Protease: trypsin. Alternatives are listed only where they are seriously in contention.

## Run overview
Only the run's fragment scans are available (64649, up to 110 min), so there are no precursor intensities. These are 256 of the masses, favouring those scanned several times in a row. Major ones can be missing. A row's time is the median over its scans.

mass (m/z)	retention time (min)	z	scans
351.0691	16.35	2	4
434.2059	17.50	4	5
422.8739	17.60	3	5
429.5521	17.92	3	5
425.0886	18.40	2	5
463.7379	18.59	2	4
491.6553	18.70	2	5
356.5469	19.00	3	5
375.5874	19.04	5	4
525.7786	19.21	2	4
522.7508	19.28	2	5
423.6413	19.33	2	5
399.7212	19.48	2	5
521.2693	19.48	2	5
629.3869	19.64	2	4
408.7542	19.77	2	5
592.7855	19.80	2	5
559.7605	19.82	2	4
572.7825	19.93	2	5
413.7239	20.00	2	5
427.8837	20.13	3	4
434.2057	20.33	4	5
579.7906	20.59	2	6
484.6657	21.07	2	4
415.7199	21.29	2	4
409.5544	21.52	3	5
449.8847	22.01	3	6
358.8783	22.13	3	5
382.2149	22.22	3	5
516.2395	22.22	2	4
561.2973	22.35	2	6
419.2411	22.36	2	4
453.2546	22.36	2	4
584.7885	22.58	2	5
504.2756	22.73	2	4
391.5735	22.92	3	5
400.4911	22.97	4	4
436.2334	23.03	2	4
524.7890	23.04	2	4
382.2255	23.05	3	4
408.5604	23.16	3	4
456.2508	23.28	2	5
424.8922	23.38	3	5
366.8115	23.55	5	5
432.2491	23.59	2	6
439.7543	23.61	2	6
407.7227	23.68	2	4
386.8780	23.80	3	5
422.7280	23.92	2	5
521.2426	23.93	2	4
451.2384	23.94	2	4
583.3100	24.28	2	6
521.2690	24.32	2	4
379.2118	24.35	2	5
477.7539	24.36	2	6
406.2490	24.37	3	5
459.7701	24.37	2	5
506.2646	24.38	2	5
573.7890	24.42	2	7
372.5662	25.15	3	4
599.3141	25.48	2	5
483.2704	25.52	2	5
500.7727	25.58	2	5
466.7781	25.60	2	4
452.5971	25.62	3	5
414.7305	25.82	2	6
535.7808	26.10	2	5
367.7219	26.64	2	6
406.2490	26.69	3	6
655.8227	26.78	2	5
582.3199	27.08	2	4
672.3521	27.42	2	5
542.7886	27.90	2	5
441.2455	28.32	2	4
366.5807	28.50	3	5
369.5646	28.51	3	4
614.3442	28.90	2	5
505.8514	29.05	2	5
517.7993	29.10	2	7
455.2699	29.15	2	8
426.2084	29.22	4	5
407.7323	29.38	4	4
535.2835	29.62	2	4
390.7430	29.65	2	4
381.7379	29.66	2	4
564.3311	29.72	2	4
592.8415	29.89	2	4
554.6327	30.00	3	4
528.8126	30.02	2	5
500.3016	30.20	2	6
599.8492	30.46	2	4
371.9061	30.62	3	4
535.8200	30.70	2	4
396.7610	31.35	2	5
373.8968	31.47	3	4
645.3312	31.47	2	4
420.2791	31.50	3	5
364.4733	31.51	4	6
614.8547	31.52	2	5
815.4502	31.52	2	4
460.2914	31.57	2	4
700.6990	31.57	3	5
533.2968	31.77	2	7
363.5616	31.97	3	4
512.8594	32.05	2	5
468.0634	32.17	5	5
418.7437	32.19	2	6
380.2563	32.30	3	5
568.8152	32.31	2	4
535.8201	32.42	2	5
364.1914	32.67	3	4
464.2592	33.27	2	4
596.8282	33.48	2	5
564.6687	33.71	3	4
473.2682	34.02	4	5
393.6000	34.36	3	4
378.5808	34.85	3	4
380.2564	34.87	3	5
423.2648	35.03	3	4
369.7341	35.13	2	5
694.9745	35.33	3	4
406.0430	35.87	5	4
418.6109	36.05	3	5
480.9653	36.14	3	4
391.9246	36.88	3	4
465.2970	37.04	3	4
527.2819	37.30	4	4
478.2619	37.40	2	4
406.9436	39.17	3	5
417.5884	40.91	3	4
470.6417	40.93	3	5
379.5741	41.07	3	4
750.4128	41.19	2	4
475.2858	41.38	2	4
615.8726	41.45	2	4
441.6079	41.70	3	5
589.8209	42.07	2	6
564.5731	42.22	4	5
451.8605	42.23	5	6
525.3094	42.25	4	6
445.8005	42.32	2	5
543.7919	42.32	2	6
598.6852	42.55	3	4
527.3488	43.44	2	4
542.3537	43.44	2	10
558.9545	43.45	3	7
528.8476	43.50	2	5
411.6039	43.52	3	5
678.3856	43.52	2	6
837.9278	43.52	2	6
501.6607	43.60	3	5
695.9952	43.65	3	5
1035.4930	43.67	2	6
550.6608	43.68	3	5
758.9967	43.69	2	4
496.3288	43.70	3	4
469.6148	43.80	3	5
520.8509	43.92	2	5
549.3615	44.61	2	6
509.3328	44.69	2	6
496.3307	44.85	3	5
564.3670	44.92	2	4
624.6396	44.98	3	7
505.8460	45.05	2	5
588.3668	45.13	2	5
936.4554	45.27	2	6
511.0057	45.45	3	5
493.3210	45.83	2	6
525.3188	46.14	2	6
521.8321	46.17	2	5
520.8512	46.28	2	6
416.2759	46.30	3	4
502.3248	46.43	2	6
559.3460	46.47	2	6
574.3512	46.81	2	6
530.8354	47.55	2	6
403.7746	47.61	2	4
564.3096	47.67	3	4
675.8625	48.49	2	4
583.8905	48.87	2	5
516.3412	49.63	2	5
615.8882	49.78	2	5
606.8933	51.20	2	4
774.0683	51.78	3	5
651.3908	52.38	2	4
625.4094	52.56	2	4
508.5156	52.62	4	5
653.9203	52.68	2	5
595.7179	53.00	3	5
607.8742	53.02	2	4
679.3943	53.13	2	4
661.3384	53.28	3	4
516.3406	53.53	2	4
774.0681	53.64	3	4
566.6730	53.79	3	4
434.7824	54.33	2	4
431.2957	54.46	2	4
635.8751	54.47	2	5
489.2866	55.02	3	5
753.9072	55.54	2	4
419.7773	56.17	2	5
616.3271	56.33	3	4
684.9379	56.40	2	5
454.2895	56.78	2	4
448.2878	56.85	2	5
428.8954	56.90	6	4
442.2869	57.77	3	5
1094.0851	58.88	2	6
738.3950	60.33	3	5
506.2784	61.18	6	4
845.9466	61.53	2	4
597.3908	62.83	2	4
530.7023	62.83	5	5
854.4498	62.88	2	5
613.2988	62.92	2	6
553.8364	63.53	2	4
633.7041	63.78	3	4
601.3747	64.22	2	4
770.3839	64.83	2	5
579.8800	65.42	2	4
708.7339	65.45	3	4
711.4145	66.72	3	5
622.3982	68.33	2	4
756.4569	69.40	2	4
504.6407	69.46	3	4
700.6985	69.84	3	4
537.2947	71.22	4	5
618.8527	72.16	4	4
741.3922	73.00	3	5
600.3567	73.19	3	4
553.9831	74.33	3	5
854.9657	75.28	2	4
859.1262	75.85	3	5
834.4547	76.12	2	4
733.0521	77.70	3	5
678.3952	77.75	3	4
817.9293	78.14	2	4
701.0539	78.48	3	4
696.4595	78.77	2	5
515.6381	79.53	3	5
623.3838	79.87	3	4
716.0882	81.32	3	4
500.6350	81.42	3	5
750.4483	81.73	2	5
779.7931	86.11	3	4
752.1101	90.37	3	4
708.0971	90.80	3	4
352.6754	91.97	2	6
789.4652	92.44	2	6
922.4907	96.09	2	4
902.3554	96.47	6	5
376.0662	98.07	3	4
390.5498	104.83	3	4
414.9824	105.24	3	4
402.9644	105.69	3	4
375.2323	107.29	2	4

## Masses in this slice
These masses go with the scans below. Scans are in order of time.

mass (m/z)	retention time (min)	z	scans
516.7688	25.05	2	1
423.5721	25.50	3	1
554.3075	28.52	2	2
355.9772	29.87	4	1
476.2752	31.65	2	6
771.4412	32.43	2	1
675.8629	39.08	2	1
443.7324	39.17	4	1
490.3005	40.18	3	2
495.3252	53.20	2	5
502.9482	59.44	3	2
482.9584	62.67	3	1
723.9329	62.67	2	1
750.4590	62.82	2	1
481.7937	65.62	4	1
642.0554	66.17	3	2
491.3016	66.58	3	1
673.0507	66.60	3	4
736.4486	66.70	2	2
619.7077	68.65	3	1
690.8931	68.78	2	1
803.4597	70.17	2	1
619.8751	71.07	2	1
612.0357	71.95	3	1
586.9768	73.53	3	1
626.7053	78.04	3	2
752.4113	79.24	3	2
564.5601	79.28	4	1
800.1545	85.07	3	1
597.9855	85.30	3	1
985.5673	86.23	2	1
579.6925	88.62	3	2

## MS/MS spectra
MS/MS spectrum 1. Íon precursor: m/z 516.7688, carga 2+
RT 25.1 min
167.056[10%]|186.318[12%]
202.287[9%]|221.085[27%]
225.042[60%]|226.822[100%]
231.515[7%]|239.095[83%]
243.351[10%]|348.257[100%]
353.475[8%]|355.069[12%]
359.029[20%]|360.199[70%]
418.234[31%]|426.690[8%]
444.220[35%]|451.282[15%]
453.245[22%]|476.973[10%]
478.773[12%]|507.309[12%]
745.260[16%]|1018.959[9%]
Fragment annotation: -
Putative peptide: not identified

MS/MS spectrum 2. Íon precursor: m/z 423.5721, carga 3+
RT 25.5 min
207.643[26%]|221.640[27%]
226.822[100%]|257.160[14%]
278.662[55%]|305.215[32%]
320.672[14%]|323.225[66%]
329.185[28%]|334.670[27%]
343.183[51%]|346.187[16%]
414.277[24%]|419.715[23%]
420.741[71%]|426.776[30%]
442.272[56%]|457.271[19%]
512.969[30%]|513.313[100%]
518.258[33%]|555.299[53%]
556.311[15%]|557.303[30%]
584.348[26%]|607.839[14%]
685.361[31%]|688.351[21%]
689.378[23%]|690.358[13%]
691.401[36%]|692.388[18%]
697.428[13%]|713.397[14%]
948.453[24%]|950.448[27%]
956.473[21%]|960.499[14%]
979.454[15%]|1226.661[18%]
Fragment annotation: b1++ at 221.640 | y4++ at 257.160 | b2++ at 278.662 | intact tag at 305.215 | b3-NH3++ at 334.670 | b3++ at 343.183 | a1 at 414.277 | b1 at 442.272 | y4 at 513.313 | b2 at 556.311 | y5 at 584.348 | b3 at 685.361 | y6 at 713.397
Putative peptide: (+304.21)-HNQ(+0.98)APIQR (prob. 90%)

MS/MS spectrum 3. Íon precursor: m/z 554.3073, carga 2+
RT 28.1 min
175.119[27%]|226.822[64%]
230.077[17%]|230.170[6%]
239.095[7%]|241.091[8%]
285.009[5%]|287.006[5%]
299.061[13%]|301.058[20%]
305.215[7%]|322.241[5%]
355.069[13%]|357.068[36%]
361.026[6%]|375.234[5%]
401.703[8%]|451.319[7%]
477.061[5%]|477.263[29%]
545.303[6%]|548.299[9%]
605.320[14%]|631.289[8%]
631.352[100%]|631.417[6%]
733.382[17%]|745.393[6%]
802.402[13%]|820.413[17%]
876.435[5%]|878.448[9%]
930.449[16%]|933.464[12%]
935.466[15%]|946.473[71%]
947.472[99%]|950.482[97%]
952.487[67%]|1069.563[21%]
Fragment annotation: y1 at 175.119 | intact tag at 305.215 | y3 at 375.234 | b2 at 477.263 | precursor-H2O++ at 545.303 | b3 at 548.299 | b4 at 605.320 | y6 at 631.352 | b5 at 733.382 | b6-H2O at 802.402 | b6 at 820.413
Putative peptide: (+304.21)-GDAGQSIR (prob. 99%)

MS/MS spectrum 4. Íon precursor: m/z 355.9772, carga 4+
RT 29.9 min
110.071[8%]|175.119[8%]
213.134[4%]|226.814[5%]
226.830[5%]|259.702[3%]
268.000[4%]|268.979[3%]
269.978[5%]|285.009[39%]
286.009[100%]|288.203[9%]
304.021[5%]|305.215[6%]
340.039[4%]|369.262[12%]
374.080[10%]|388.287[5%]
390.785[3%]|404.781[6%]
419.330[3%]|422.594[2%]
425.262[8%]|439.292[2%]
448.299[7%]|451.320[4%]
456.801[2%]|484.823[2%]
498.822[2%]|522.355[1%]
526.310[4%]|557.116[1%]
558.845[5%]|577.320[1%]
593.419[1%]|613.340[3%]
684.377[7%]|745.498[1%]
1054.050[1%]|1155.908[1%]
Fragment annotation: Imm-H at 110.071 | y1 at 175.119 | y3++ at 213.134 | y2 at 288.203 | intact tag at 305.215 | b1++ at 369.262 | b2++ at 404.781 | y3 at 425.262 | b3-H2O++ at 439.292 | b3++ at 448.299 | b4++ at 498.822 | y4 at 526.310 | b5-NH3++ at 558.845 | y5 at 613.340 | y6 at 684.377
Putative peptide: (+304.21)-K(+304.21)ASTHLR (prob. 99%)

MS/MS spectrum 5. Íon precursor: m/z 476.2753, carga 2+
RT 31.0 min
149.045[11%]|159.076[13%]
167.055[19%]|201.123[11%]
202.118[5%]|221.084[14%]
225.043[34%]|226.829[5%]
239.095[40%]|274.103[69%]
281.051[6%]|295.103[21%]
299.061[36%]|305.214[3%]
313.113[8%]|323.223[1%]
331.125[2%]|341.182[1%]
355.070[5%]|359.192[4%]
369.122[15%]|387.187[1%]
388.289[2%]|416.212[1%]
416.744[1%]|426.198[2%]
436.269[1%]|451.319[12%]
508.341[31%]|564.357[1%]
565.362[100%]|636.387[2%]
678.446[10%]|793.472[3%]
Fragment annotation: b2 at 159.076 | b3 at 274.103 | intact tag at 305.214 | a4 at 359.192 | b4 at 387.187 | y6-H2O++ at 416.744 | b5-H2O at 426.198 | y1 at 451.319 | y2 at 508.341 | y3 at 565.362 | y4 at 678.446 | y5 at 793.472
Putative peptide: TGDLGGK(+304.21) (prob. 99%)

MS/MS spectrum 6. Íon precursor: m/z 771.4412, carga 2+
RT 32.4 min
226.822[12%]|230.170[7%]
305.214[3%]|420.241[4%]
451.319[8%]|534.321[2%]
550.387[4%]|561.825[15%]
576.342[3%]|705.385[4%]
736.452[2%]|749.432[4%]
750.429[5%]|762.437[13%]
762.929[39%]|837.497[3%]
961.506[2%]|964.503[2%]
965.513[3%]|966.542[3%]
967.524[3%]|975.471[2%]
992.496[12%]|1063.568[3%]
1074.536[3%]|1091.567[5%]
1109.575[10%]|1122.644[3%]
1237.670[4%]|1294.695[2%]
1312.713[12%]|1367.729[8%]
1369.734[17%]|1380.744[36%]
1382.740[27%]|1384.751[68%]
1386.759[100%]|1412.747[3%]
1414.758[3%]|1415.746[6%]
Fragment annotation: intact tag at 305.214 | b1 at 420.241 | y1 at 451.319 | y2 at 550.387 | y7++ at 561.825 | b2 at 576.342 | b3 at 705.385 | y4 at 736.452 | precursor-H2O++ at 762.437 | precursor-NH3++ at 762.929 | y5 at 837.497 | a6 at 964.503 | a6 iso1 at 965.513 | y6 at 966.542 | b6-NH3 at 975.471 | b6 at 992.496 | a7 at 1063.568 | b7-NH3 at 1074.536 | b7 at 1091.567 | y7 at 1122.644
Putative peptide: (+304.21)-DRETGEVK(+304.21) (prob. 99%)

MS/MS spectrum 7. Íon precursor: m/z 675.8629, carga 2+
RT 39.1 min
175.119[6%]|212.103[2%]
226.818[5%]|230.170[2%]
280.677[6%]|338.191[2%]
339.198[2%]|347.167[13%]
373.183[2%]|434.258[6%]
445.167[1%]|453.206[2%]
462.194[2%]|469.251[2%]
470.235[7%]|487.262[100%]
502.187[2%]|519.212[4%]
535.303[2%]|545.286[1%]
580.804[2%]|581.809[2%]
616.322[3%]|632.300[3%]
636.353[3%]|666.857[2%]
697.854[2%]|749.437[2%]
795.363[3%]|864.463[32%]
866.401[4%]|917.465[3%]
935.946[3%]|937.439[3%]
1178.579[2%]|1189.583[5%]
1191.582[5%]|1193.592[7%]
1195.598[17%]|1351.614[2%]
Fragment annotation: y1 at 175.119 | internal-PN at 212.103 | y3-NH3 at 373.183 | b1 at 434.258 | y4-H2O at 469.251 | y4-NH3 at 470.235 | y4 at 487.262 | b2 at 535.303 | b3 at 636.353 | precursor-H2O++ at 666.857 | b4 at 749.437 | b5 at 864.463 | y8 at 917.465
Putative peptide: (+304.21)-ETTLDPNTR (prob. 99%)

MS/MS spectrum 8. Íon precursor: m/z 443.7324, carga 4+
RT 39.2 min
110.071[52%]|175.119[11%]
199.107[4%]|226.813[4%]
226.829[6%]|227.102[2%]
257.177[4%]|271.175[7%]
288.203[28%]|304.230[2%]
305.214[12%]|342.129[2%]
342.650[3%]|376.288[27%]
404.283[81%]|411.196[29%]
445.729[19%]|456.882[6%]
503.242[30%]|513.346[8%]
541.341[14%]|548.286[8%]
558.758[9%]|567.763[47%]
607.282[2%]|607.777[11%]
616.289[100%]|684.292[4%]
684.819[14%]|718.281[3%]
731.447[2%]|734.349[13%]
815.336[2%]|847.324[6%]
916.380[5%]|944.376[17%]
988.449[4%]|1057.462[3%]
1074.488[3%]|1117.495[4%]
Fragment annotation: Imm-H at 110.071 | y1 at 175.119 | internal-PE-CO at 199.107 | internal-PE at 227.102 | b2++ at 271.175 | y2 at 288.203 | intact tag at 305.214 | internal-PED at 342.129 | a1 at 376.288 | b1 at 404.283 | y10+++ at 411.196 | y7++ at 445.729 | y11+++ at 456.882 | y8++ at 503.242 | a2 at 513.346 | b2 at 541.341 | y4 at 548.286 | y9-H2O++ at 558.758 | y9++ at 567.763 | y10-H2O++ at 607.282 | y10-NH3++ at 607.777 | y10++ at 616.289 | internal-PEDRGE at 684.292 | y11++ at 684.819 | y6 at 734.349 | y8-NH3 at 988.449 | y9-NH3 at 1117.495
Putative peptide: (+304.21)-VHPEDRGEMELR (prob. 99%)

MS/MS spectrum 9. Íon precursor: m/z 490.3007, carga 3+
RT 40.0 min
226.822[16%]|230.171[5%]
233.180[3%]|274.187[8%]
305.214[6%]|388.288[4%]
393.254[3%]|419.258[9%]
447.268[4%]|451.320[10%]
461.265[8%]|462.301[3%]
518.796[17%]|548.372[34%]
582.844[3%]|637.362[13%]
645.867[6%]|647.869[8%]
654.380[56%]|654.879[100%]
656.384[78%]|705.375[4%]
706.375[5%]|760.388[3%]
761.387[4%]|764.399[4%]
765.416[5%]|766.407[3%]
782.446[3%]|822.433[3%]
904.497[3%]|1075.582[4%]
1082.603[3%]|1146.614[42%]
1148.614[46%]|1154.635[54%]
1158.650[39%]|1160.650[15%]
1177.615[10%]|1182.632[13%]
Fragment annotation: intact tag at 305.214 | b1 at 419.258 | y1 at 451.320 | b5++ at 461.265 | a2 at 462.301 | y2 at 548.372 | b3 at 637.362 | b4 at 765.416 | b5-NH3 at 904.497
Putative peptide: (+304.21)-NAFQRPK(+304.21) (prob. 90%)

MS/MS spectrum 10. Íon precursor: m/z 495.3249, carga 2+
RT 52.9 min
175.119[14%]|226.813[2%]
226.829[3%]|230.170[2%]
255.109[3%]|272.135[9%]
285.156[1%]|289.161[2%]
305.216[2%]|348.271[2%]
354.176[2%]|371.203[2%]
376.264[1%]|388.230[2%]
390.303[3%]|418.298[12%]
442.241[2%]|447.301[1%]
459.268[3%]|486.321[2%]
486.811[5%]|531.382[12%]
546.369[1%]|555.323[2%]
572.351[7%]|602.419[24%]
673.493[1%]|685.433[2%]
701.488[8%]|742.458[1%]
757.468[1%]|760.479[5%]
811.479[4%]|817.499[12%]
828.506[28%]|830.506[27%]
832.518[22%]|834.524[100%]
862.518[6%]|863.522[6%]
Fragment annotation: y1 at 175.119 | internal-AGVG at 285.156 | intact tag at 305.216 | y4-NH3 at 371.203 | y4 at 388.230 | a1 at 390.303 | b1 at 418.298 | y5-NH3 at 442.241 | y5 at 459.268 | precursor-H2O++ at 486.321 | precursor-NH3++ at 486.811 | b2 at 531.382 | y6-NH3 at 555.323 | y6 at 572.351 | b3 at 602.419
Putative peptide: (+304.21)-LLAGVGR (prob. 25%); else (+304.21)-LIAVGGR (prob. 15%); else (+304.21)-LIAGVGR (prob. 5%)

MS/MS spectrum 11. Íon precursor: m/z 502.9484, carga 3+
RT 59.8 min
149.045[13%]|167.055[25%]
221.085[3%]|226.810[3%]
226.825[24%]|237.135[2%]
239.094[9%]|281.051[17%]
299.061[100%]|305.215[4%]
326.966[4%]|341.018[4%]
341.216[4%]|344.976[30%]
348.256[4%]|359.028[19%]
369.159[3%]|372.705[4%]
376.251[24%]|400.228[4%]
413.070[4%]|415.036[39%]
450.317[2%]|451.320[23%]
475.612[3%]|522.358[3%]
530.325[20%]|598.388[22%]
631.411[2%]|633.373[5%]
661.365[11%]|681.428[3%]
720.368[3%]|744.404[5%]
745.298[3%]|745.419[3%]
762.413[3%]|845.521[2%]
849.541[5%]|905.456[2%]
Fragment annotation: intact tag at 305.215 | a1 at 348.256 | b1 at 376.251 | y1 at 451.320 | b3 at 530.325 | y2 at 598.388 | a4 at 633.373 | b4 at 661.365 | y3-CH4SO at 681.428 | b5-H2O at 744.404 | y3 at 745.419 | b5 at 762.413
Putative peptide: (+304.21)-APGMTM(+15.99)FK(+304.21) (prob. 99%)

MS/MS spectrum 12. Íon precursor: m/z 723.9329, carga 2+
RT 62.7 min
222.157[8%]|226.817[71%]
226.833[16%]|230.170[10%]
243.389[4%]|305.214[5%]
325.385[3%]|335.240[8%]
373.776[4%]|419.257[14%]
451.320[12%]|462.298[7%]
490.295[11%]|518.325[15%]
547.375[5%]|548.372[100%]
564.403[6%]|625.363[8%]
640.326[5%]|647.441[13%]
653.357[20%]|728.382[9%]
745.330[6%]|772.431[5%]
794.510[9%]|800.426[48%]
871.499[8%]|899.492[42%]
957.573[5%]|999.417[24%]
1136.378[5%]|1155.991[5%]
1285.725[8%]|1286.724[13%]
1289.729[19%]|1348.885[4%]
Fragment annotation: intact tag at 305.214 | b1 at 419.257 | y1 at 451.320 | a2 at 462.298 | b2 at 490.295 | y2 at 548.372 | a3 at 625.363 | y3 at 647.441 | b3 at 653.357 | a4 at 772.431 | y4 at 794.510 | b4 at 800.426 | a5 at 871.499 | b5 at 899.492 | y5 at 957.573
Putative peptide: (+304.21)-NAYFVPK(+304.21) (prob. 99%)

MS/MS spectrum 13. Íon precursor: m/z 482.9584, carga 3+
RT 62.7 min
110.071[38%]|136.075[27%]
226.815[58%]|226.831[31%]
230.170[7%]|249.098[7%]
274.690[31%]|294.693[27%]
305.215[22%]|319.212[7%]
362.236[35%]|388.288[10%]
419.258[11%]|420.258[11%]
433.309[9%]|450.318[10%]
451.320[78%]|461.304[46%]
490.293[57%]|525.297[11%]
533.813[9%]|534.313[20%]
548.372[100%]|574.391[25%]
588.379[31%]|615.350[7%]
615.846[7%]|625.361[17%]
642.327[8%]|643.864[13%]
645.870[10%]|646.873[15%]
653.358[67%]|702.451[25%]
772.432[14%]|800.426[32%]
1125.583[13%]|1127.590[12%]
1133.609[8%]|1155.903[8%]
Same neutral mass as scan 12, at another charge and at about the same time. Recurring here: that scan's b1, b2, b3, b4, y1 and y2.
Fragment annotation: Imm-Y at 136.075 | y2++ at 274.690 | intact tag at 305.215 | b1 at 419.258 | y1-H2O at 433.309 | y1 at 451.320 | b2 at 490.293 | y2 at 548.372 | a3 at 625.361 | b3 at 653.358 | a4 at 772.432 | b4 at 800.426
Putative peptide: (+304.21)-NAYFVPK(+304.21) (prob. 99%)

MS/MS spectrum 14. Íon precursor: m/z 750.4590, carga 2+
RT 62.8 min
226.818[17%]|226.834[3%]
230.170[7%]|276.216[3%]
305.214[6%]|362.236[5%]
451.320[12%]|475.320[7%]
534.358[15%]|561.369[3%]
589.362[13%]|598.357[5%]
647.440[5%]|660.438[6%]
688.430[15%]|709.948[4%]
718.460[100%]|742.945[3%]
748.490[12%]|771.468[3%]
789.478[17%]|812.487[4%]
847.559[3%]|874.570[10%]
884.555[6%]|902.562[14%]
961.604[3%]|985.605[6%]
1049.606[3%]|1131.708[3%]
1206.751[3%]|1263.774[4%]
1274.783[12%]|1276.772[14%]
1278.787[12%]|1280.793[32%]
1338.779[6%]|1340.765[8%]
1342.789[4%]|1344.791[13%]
Fragment annotation: intact tag at 305.214 | b1 at 362.236 | y1 at 451.320 | b2 at 475.320 | y2-CH4SO at 534.358 | a3 at 561.369 | b3 at 589.362 | y2 at 598.357 | y3-CH4SO at 647.440 | a4 at 660.438 | b4 at 688.430 | precursor-CH4SO++ at 718.460 | y4-CH4SO at 748.490 | b5-H2O at 771.468 | b5 at 789.478 | y4 at 812.487 | y5-CH4SO at 847.559 | a6 at 874.570 | b6-H2O at 884.555 | b6 at 902.562 | y6-CH4SO at 961.604 | b7-CH4SO at 985.605 | b7 at 1049.606
Putative peptide: (+304.21)-GLNVTIM(+15.99)K(+304.21) (prob. 99%)

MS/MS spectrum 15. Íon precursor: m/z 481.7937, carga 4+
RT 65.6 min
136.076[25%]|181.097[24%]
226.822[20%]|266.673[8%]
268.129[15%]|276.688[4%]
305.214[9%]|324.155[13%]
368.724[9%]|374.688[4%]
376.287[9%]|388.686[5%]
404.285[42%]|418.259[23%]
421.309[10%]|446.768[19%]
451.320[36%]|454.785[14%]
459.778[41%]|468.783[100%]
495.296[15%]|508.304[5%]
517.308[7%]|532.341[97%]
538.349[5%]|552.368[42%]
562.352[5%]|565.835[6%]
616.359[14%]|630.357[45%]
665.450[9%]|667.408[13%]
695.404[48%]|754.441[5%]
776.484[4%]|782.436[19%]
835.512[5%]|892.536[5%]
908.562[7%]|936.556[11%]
Fragment annotation: y2++ at 276.688 | intact tag at 305.214 | internal-PPE at 324.155 | b4++ at 368.724 | b5++ at 418.259 | y1 at 451.320 | b6-H2O++ at 459.778 | b6++ at 468.783 | b7-H2O++ at 508.304 | b7++ at 517.308 | y2 at 552.368 | b8++ at 565.835 | b9++ at 630.357 | y3 at 665.450 | y10-NH3++ at 695.404 | y4-H2O at 776.484 | b5 at 835.512 | a6 at 908.562 | b6 at 936.556
Putative peptide: (+304.21)-RGFAVTPPELTK(+304.21) (prob. 99%)

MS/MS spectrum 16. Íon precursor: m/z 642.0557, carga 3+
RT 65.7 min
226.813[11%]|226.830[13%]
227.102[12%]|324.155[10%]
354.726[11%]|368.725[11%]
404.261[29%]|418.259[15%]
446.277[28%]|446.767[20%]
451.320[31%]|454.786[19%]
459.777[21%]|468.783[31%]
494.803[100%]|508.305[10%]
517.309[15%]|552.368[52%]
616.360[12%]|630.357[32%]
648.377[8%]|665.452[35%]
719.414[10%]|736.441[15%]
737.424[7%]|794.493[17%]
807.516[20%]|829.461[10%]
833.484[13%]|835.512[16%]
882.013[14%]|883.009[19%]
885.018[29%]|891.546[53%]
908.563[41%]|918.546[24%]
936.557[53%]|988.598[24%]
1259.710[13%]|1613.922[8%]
Same neutral mass as scan 15, in a different charge state and at about the same time. The peaks in common include that scan's b5++, b6, b6++, b7++, b9++, y1, y2 and y3.
Fragment annotation: internal-PE at 227.102 | internal-PPE at 324.155 | b4++ at 368.725 | b5++ at 418.259 | y5++ at 446.277 | y1 at 451.320 | b6-H2O++ at 459.777 | b6++ at 468.783 | y6++ at 494.803 | b7-H2O++ at 508.305 | b7++ at 517.309 | y2 at 552.368 | b9++ at 630.357 | b3-NH3 at 648.377 | y3 at 665.452 | b4-NH3 at 719.414 | b4 at 736.441 | b11++ at 737.424 | y4 at 794.493 | a5 at 807.516 | b5 at 835.512 | y5 at 891.546 | a6 at 908.563 | b6-H2O at 918.546 | b6 at 936.557 | y6 at 988.598 | b9 at 1259.710
Putative peptide: (+304.21)-RGFAVTPPELTK(+304.21) (prob. 99%)

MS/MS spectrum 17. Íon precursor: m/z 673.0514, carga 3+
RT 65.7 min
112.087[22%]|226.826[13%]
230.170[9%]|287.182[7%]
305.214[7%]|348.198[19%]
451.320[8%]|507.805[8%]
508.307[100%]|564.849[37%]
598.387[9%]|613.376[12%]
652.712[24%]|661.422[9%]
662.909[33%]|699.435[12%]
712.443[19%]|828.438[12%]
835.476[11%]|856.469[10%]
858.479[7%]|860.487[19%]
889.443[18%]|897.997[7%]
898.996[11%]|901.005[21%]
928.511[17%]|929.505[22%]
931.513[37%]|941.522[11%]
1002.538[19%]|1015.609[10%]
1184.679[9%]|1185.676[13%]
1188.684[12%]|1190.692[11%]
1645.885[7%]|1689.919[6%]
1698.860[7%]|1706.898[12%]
Fragment annotation: intact tag at 305.214 | y1 at 451.320 | y2 at 598.387 | b4 at 661.422 | y3 at 699.435
Putative peptide: (+304.21)-VSLGVEYQHTFK(+304.21) isolated at M+1 (prob. 65%)

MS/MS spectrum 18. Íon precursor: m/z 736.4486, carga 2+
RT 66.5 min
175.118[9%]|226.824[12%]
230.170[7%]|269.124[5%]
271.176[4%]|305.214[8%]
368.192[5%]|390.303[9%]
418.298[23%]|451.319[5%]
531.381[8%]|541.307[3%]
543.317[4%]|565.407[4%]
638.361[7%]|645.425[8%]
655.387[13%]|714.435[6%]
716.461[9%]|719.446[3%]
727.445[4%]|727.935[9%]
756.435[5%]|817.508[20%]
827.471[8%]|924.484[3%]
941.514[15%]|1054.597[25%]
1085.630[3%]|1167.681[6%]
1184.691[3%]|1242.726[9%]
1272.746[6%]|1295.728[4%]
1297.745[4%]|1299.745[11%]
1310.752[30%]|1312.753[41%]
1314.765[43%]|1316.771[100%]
Fragment annotation: y1 at 175.118 | internal-PNG at 269.124 | y2-NH3 at 271.176 | intact tag at 305.214 | internal-PNGV at 368.192 | a1 at 390.303 | b1 at 418.298 | b2 at 531.381 | y5-NH3 at 541.307 | y6-NH3 at 638.361 | b3 at 645.425 | y6 at 655.387 | b4 at 716.461 | precursor-H2O++ at 727.445 | precursor-NH3++ at 727.935 | y7 at 756.435 | b5 at 817.508 | y8 at 827.471 | y9-NH3 at 924.484 | y9 at 941.514 | y10 at 1054.597 | b8 at 1085.630 | b9 at 1184.691
Putative peptide: (+304.21)-LLNATPNGVIR (prob. 99%)

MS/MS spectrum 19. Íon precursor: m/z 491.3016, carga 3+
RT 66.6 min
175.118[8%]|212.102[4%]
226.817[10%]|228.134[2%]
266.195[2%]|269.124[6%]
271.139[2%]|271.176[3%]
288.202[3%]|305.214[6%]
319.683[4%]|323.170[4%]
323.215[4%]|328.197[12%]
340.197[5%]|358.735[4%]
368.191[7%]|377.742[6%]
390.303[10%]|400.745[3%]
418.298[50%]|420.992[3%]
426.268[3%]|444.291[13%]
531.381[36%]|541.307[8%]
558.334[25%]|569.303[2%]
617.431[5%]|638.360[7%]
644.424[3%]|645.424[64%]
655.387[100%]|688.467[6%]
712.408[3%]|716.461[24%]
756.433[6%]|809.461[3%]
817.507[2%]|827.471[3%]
The same neutral mass as scan 18, at another charge and at about the same time. The peaks in common include scan 18's b2, b3, b4, b5, y1, y6, y7 and y8.
Fragment annotation: y1 at 175.118 | internal-PN at 212.102 | internal-LN at 228.134 | internal-PNG at 269.124 | internal-NGV at 271.139 | y2-NH3 at 271.176 | y2 at 288.202 | intact tag at 305.214 | y6-NH3++ at 319.683 | y6++ at 328.197 | internal-PNGV at 368.191 | a1 at 390.303 | b1 at 418.298 | y4 at 444.291 | b2 at 531.381 | y5-NH3 at 541.307 | y5 at 558.334 | a3 at 617.431 | y6-NH3 at 638.360 | b3 at 645.424 | y6 at 655.387 | a4 at 688.467 | b4 at 716.461 | y7 at 756.433 | y8-H2O at 809.461 | b5 at 817.507 | y8 at 827.471
Putative peptide: (+304.21)-LLNATPNGVIR (prob. 99%)

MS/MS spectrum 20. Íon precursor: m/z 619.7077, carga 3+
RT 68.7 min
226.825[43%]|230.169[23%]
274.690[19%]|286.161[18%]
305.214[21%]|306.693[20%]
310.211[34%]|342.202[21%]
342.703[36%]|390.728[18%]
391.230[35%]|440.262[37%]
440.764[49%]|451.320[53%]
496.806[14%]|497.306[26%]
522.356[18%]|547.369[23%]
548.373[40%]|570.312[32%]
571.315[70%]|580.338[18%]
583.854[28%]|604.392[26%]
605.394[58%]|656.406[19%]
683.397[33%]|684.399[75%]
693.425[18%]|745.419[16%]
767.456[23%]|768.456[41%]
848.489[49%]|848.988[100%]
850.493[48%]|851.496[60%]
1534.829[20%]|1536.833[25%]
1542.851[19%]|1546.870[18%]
Fragment annotation: -
Putative peptide: no reliable match

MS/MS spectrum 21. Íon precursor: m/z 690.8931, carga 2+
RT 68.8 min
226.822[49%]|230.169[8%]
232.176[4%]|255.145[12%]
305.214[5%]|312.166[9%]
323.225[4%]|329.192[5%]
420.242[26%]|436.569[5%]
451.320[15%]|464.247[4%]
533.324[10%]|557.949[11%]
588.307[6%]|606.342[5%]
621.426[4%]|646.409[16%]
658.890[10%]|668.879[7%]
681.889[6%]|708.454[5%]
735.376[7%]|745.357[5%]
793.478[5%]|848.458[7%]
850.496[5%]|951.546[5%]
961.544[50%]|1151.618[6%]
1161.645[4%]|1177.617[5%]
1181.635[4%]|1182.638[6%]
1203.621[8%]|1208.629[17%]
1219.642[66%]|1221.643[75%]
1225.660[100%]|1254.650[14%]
Fragment annotation: y2-NH3 at 255.145 | intact tag at 305.214 | y3-NH3 at 312.166 | y3 at 329.192 | b1 at 420.242 | b2 at 533.324 | y6 at 588.307 | b3 at 646.409 | precursor-H2O++ at 681.889 | y7 at 735.376 | b4 at 793.478 | y8 at 848.458 | b5 at 850.496 | b6 at 951.546 | y9 at 961.544
Putative peptide: (+304.21)-DILFGTTGPR (prob. 99%)

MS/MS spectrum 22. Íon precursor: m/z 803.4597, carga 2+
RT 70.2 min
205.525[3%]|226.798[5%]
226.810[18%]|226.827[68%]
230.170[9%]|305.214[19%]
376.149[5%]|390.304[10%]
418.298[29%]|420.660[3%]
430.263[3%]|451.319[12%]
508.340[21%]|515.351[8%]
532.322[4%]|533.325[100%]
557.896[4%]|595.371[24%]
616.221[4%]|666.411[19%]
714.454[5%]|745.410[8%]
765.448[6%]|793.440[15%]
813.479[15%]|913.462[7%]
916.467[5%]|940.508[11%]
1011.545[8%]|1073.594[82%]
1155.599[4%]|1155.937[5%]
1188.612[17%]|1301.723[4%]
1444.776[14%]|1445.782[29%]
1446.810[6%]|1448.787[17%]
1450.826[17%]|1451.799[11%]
Fragment annotation: intact tag at 305.214 | internal-DPY at 376.149 | a1 at 390.304 | b1 at 418.298 | y1 at 451.319 | y2 at 508.340 | b2 at 533.325 | y3 at 595.371 | y4 at 666.411 | a4 at 765.448 | b4 at 793.440 | y5 at 813.479 | b5 at 940.508 | b6 at 1011.545 | y7 at 1073.594 | b8 at 1155.599 | y8 at 1188.612
Putative peptide: (+304.21)-LDPYFASGK(+304.21) (prob. 99%)

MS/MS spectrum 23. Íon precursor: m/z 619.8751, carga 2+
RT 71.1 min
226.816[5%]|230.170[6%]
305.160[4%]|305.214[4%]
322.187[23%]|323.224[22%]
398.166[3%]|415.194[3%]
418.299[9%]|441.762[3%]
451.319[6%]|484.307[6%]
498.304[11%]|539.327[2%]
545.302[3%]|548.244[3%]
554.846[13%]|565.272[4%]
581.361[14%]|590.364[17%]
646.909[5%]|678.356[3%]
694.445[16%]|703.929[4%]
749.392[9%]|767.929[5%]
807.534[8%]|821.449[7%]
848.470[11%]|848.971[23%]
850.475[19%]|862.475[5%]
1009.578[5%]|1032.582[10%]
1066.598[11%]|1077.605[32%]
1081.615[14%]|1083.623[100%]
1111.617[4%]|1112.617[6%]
Fragment annotation: intact tag at 305.214 | y3-NH3 at 415.194 | b1 at 418.299 | y4 at 545.302 | b2 at 581.361 | b3 at 694.445 | b4 at 807.534 | y6 at 821.449
Putative peptide: (+304.21)-LYILQER (prob. 90%)

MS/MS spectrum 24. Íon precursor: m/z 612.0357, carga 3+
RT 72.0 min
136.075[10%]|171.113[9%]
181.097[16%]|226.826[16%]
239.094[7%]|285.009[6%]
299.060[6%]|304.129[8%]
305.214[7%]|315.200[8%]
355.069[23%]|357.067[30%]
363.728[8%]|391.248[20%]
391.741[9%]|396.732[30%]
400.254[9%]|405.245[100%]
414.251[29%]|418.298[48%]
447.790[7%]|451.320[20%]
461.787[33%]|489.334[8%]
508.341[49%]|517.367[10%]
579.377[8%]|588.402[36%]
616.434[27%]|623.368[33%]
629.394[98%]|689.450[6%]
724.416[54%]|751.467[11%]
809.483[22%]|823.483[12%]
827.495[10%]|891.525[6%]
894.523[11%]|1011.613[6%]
Fragment annotation: internal-AV at 171.113 | intact tag at 305.214 | b1 at 418.298 | y1 at 451.320 | y2 at 508.341 | y3 at 623.368 | b3 at 629.394 | y4 at 724.416 | b5-H2O at 809.483 | y5 at 823.483 | b5 at 827.495 | y6 at 894.523 | b7 at 1011.613
Putative peptide: (+304.21)-LPNPTLAVTDGK(+304.21) (prob. 99%)

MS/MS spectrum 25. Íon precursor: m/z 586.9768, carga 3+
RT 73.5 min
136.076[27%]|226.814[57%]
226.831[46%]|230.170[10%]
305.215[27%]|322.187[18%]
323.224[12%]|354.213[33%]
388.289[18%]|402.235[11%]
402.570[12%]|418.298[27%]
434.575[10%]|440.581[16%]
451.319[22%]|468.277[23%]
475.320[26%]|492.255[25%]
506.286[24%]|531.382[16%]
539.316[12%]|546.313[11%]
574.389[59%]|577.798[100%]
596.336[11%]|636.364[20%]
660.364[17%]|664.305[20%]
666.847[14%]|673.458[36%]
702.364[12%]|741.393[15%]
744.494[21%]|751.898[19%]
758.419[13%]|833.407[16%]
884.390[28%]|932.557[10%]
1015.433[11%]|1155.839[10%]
Fragment annotation: Imm-Y at 136.076 | intact tag at 305.215 | b1 at 418.298 | b2 at 475.320 | y4 at 492.255 | b3 at 574.389 | y6 at 664.305 | b4 at 673.458 | b5 at 744.494 | y8 at 884.390 | b7 at 932.557 | y9 at 1015.433
Putative peptide: (+304.21)-LGVVAMGYGDGYPR (prob. 99%)

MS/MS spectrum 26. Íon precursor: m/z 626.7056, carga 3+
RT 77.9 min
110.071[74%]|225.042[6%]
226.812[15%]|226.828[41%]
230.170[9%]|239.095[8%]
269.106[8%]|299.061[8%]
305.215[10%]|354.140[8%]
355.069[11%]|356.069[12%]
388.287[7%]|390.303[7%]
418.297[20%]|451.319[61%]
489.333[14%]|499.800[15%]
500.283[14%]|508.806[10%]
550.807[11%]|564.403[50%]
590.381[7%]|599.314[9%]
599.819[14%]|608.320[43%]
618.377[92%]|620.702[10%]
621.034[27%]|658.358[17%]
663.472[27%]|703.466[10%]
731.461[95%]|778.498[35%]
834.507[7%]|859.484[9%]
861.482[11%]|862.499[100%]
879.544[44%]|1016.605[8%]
Fragment annotation: Imm-H at 110.071 | internal-MH at 269.106 | intact tag at 305.215 | internal-HTD at 354.140 | a1 at 390.303 | b1 at 418.297 | y1 at 451.319 | b2 at 489.333 | y6-H2O++ at 499.800 | b6++ at 500.283 | y6++ at 508.806 | b7++ at 550.807 | y2 at 564.403 | a3 at 590.381 | b8-H2O++ at 599.314 | b8++ at 608.320 | b3 at 618.377 | precursor-H2O+++ at 620.702 | precursor-NH3+++ at 621.034 | y3 at 663.472 | a4 at 703.466 | b4 at 731.461 | y4 at 778.498 | a5 at 834.507 | b5 at 862.499 | y5 at 879.544 | y6 at 1016.605
Putative peptide: (+304.21)-IAEIMHTDVLK(+304.21) (prob. 99%)

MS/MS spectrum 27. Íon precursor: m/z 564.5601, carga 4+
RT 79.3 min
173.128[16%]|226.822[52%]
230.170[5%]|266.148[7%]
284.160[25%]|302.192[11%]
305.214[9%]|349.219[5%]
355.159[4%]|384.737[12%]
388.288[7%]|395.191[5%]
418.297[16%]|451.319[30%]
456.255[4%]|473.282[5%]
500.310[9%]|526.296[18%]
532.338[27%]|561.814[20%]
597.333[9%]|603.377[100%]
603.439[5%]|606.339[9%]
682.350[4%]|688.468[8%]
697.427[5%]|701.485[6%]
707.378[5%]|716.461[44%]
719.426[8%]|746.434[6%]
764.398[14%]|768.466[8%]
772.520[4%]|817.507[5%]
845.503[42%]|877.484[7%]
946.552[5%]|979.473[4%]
Fragment annotation: intact tag at 305.214 | b4++ at 349.219 | b5++ at 384.737 | y4-NH3 at 456.255 | y4 at 473.282 | b8++ at 526.296 | b9++ at 561.814 | b10++ at 597.333 | b4 at 697.427 | y6 at 707.378 | y7 at 764.398 | b5 at 768.466 | y8 at 877.484
Putative peptide: (+304.21)-HVGVAPADAANALGSFINAR (prob. 90%)

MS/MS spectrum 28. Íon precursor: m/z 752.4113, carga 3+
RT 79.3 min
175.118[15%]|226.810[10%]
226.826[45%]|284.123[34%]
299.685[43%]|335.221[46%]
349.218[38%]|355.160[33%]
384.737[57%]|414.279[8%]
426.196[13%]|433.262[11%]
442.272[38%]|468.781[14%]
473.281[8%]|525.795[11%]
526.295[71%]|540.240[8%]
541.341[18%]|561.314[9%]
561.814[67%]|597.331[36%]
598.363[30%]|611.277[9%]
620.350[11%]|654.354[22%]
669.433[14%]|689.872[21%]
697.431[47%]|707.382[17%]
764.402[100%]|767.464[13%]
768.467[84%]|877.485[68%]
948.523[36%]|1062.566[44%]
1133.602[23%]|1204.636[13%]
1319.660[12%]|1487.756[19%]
The same neutral mass as scan 27, in a different charge state and at about the same time. The peaks in common include that scan's b5++, b8++, b9++, b10++, y4, y6, y7 and y8.
Fragment annotation: y1 at 175.118 | internal-PAD at 284.123 | b3++ at 299.685 | b4++ at 349.218 | internal-APAD at 355.160 | b5++ at 384.737 | a1 at 414.279 | internal-PADAA at 426.196 | b6++ at 433.262 | b1 at 442.272 | b7++ at 468.781 | y4 at 473.281 | b8++ at 526.295 | internal-PADAAN at 540.240 | b2 at 541.341 | b9++ at 561.814 | b10++ at 597.331 | b3 at 598.363 | y5 at 620.350 | b11++ at 654.354 | a4 at 669.433 | b12++ at 689.872 | b4 at 697.431 | y6 at 707.382 | y7 at 764.402 | b5 at 768.467 | y8 at 877.485 | y9 at 948.523 | y10 at 1062.566 | y11 at 1133.602 | y12 at 1204.636 | y13 at 1319.660 | y15 at 1487.756
Putative peptide: (+304.21)-HVGVAPADAANALGSFINAR (prob. 99%)

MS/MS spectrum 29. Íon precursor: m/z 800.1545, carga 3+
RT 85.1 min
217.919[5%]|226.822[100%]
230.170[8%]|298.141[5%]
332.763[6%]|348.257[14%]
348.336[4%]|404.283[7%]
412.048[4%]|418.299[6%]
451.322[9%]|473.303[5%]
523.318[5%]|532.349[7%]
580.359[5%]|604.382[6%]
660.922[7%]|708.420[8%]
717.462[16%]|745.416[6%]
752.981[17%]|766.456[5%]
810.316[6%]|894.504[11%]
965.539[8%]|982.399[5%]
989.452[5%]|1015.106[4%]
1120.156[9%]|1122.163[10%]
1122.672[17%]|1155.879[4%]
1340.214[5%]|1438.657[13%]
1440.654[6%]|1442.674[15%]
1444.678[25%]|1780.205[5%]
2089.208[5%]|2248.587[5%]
Fragment annotation: b1 at 404.283 | y1 at 451.322 | y2 at 580.359 | b5++ at 604.382 | b6++ at 660.922 | y3 at 708.420 | b7++ at 717.462 | b8++ at 752.981 | y4 at 894.504 | y5 at 965.539
Putative peptide: (+304.21)-VLEK(+304.21)ELLAWQEK(+304.21) (prob. 99%)

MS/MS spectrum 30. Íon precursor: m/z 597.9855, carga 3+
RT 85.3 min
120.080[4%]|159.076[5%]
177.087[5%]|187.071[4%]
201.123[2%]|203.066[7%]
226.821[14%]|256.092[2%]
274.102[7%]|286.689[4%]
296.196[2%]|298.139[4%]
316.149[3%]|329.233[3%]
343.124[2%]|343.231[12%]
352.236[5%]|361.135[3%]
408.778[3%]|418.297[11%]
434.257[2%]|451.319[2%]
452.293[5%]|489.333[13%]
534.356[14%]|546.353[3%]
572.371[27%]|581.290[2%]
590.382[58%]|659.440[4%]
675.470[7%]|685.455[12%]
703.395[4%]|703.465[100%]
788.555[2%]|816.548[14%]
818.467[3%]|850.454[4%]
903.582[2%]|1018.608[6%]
Fragment annotation: Imm-F at 120.080 | b1 at 434.257 | b2 at 581.290 | y6 at 703.395 | y7 at 850.454
Putative peptide: (+304.21)-EM(+15.99)FTLFGPQFVR (prob. 90%)

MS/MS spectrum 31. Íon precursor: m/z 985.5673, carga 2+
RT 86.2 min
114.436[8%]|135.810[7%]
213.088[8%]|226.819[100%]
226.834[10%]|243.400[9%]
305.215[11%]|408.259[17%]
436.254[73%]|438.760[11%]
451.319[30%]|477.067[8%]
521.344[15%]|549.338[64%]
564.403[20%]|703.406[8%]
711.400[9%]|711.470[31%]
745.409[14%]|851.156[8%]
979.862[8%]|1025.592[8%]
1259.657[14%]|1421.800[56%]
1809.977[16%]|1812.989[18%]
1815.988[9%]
Fragment annotation: intact tag at 305.215 | a1 at 408.259 | b1 at 436.254 | y1 at 451.319 | a2 at 521.344 | b2 at 549.338 | y2 at 564.403 | b4 at 703.406 | y10++ at 711.400 | y3 at 711.470 | y6 at 1025.592 | b9 at 1259.657 | y10 at 1421.800
Putative peptide: (+304.21)-MIPGLENAEFLK(+304.21) (prob. 99%)

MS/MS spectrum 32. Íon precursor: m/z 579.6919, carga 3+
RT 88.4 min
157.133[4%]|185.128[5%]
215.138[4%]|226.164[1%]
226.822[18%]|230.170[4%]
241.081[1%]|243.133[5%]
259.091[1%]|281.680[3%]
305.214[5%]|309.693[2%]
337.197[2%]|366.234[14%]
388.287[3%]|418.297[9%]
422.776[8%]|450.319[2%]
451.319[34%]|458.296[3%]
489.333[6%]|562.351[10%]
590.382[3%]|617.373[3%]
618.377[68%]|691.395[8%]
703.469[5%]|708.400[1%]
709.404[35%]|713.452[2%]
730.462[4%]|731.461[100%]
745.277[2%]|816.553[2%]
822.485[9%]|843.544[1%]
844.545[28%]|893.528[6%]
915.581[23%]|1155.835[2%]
Fragment annotation: internal-LA-CO at 157.133 | internal-LA at 185.128 | internal-EL-CO at 215.138 | y1++ at 226.164 | internal-EE-H2O at 241.081 | internal-EL at 243.133 | internal-EE at 259.091 | y2-H2O++ at 281.680 | intact tag at 305.214 | b1 at 418.297 | y1 at 451.319 | b2 at 489.333 | y2-H2O at 562.351 | a3 at 590.382 | b3 at 618.377 | y3-H2O at 691.395 | a4 at 703.469 | y3 at 709.404 | b4-H2O at 713.452 | b4 at 731.461 | a5 at 816.553 | y4 at 822.485 | b5 at 844.545 | y5 at 893.528 | b6 at 915.581
Putative peptide: (+304.21)-LAELLALEEK(+304.21) (prob. 99%)

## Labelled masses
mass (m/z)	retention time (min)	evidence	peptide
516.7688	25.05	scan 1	unknown
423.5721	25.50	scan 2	(+304.21)-HNQ(+0.98)APIQR
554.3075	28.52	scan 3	(+304.21)-GDAGQSIR
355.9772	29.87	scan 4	(+304.21)-K(+304.21)ASTHLR
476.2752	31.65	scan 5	TGDLGGK(+304.21)
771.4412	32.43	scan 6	(+304.21)-DRETGEVK(+304.21)
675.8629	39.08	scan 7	(+304.21)-ETTLDPNTR
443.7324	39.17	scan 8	(+304.21)-VHPEDRGEMELR
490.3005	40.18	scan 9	(+304.21)-NAFQRPK(+304.21)
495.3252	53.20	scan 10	(+304.21)-LLAGVGR (only a guess)
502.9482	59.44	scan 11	(+304.21)-APGMTM(+15.99)FK(+304.21)
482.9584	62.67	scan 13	(+304.21)-NAYFVPK(+304.21)
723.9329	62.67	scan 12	(+304.21)-NAYFVPK(+304.21)
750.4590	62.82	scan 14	(+304.21)-GLNVTIM(+15.99)K(+304.21)
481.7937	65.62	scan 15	(+304.21)-RGFAVTPPELTK(+304.21)
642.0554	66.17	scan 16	(+304.21)-RGFAVTPPELTK(+304.21)
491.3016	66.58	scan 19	(+304.21)-LLNATPNGVIR
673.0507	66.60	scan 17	(+304.21)-VSLGVEYQHTFK(+304.21) isolated at M+1 (uncertain)
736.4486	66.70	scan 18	(+304.21)-LLNATPNGVIR
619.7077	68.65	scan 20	unknown
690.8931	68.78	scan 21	(+304.21)-DILFGTTGPR
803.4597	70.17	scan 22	(+304.21)-LDPYFASGK(+304.21)
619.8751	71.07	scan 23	(+304.21)-LYILQER
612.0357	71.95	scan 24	(+304.21)-LPNPTLAVTDGK(+304.21)
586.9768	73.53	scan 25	(+304.21)-LGVVAMGYGDGYPR
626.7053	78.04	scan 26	(+304.21)-IAEIMHTDVLK(+304.21)
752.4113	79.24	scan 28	(+304.21)-HVGVAPADAANALGSFINAR
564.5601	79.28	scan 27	(+304.21)-HVGVAPADAANALGSFINAR
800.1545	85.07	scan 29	(+304.21)-VLEK(+304.21)ELLAWQEK(+304.21)
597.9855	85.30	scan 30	(+304.21)-EM(+15.99)FTLFGPQFVR
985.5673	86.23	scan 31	(+304.21)-MIPGLENAEFLK(+304.21)
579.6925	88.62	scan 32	(+304.21)-LAELLALEEK(+304.21)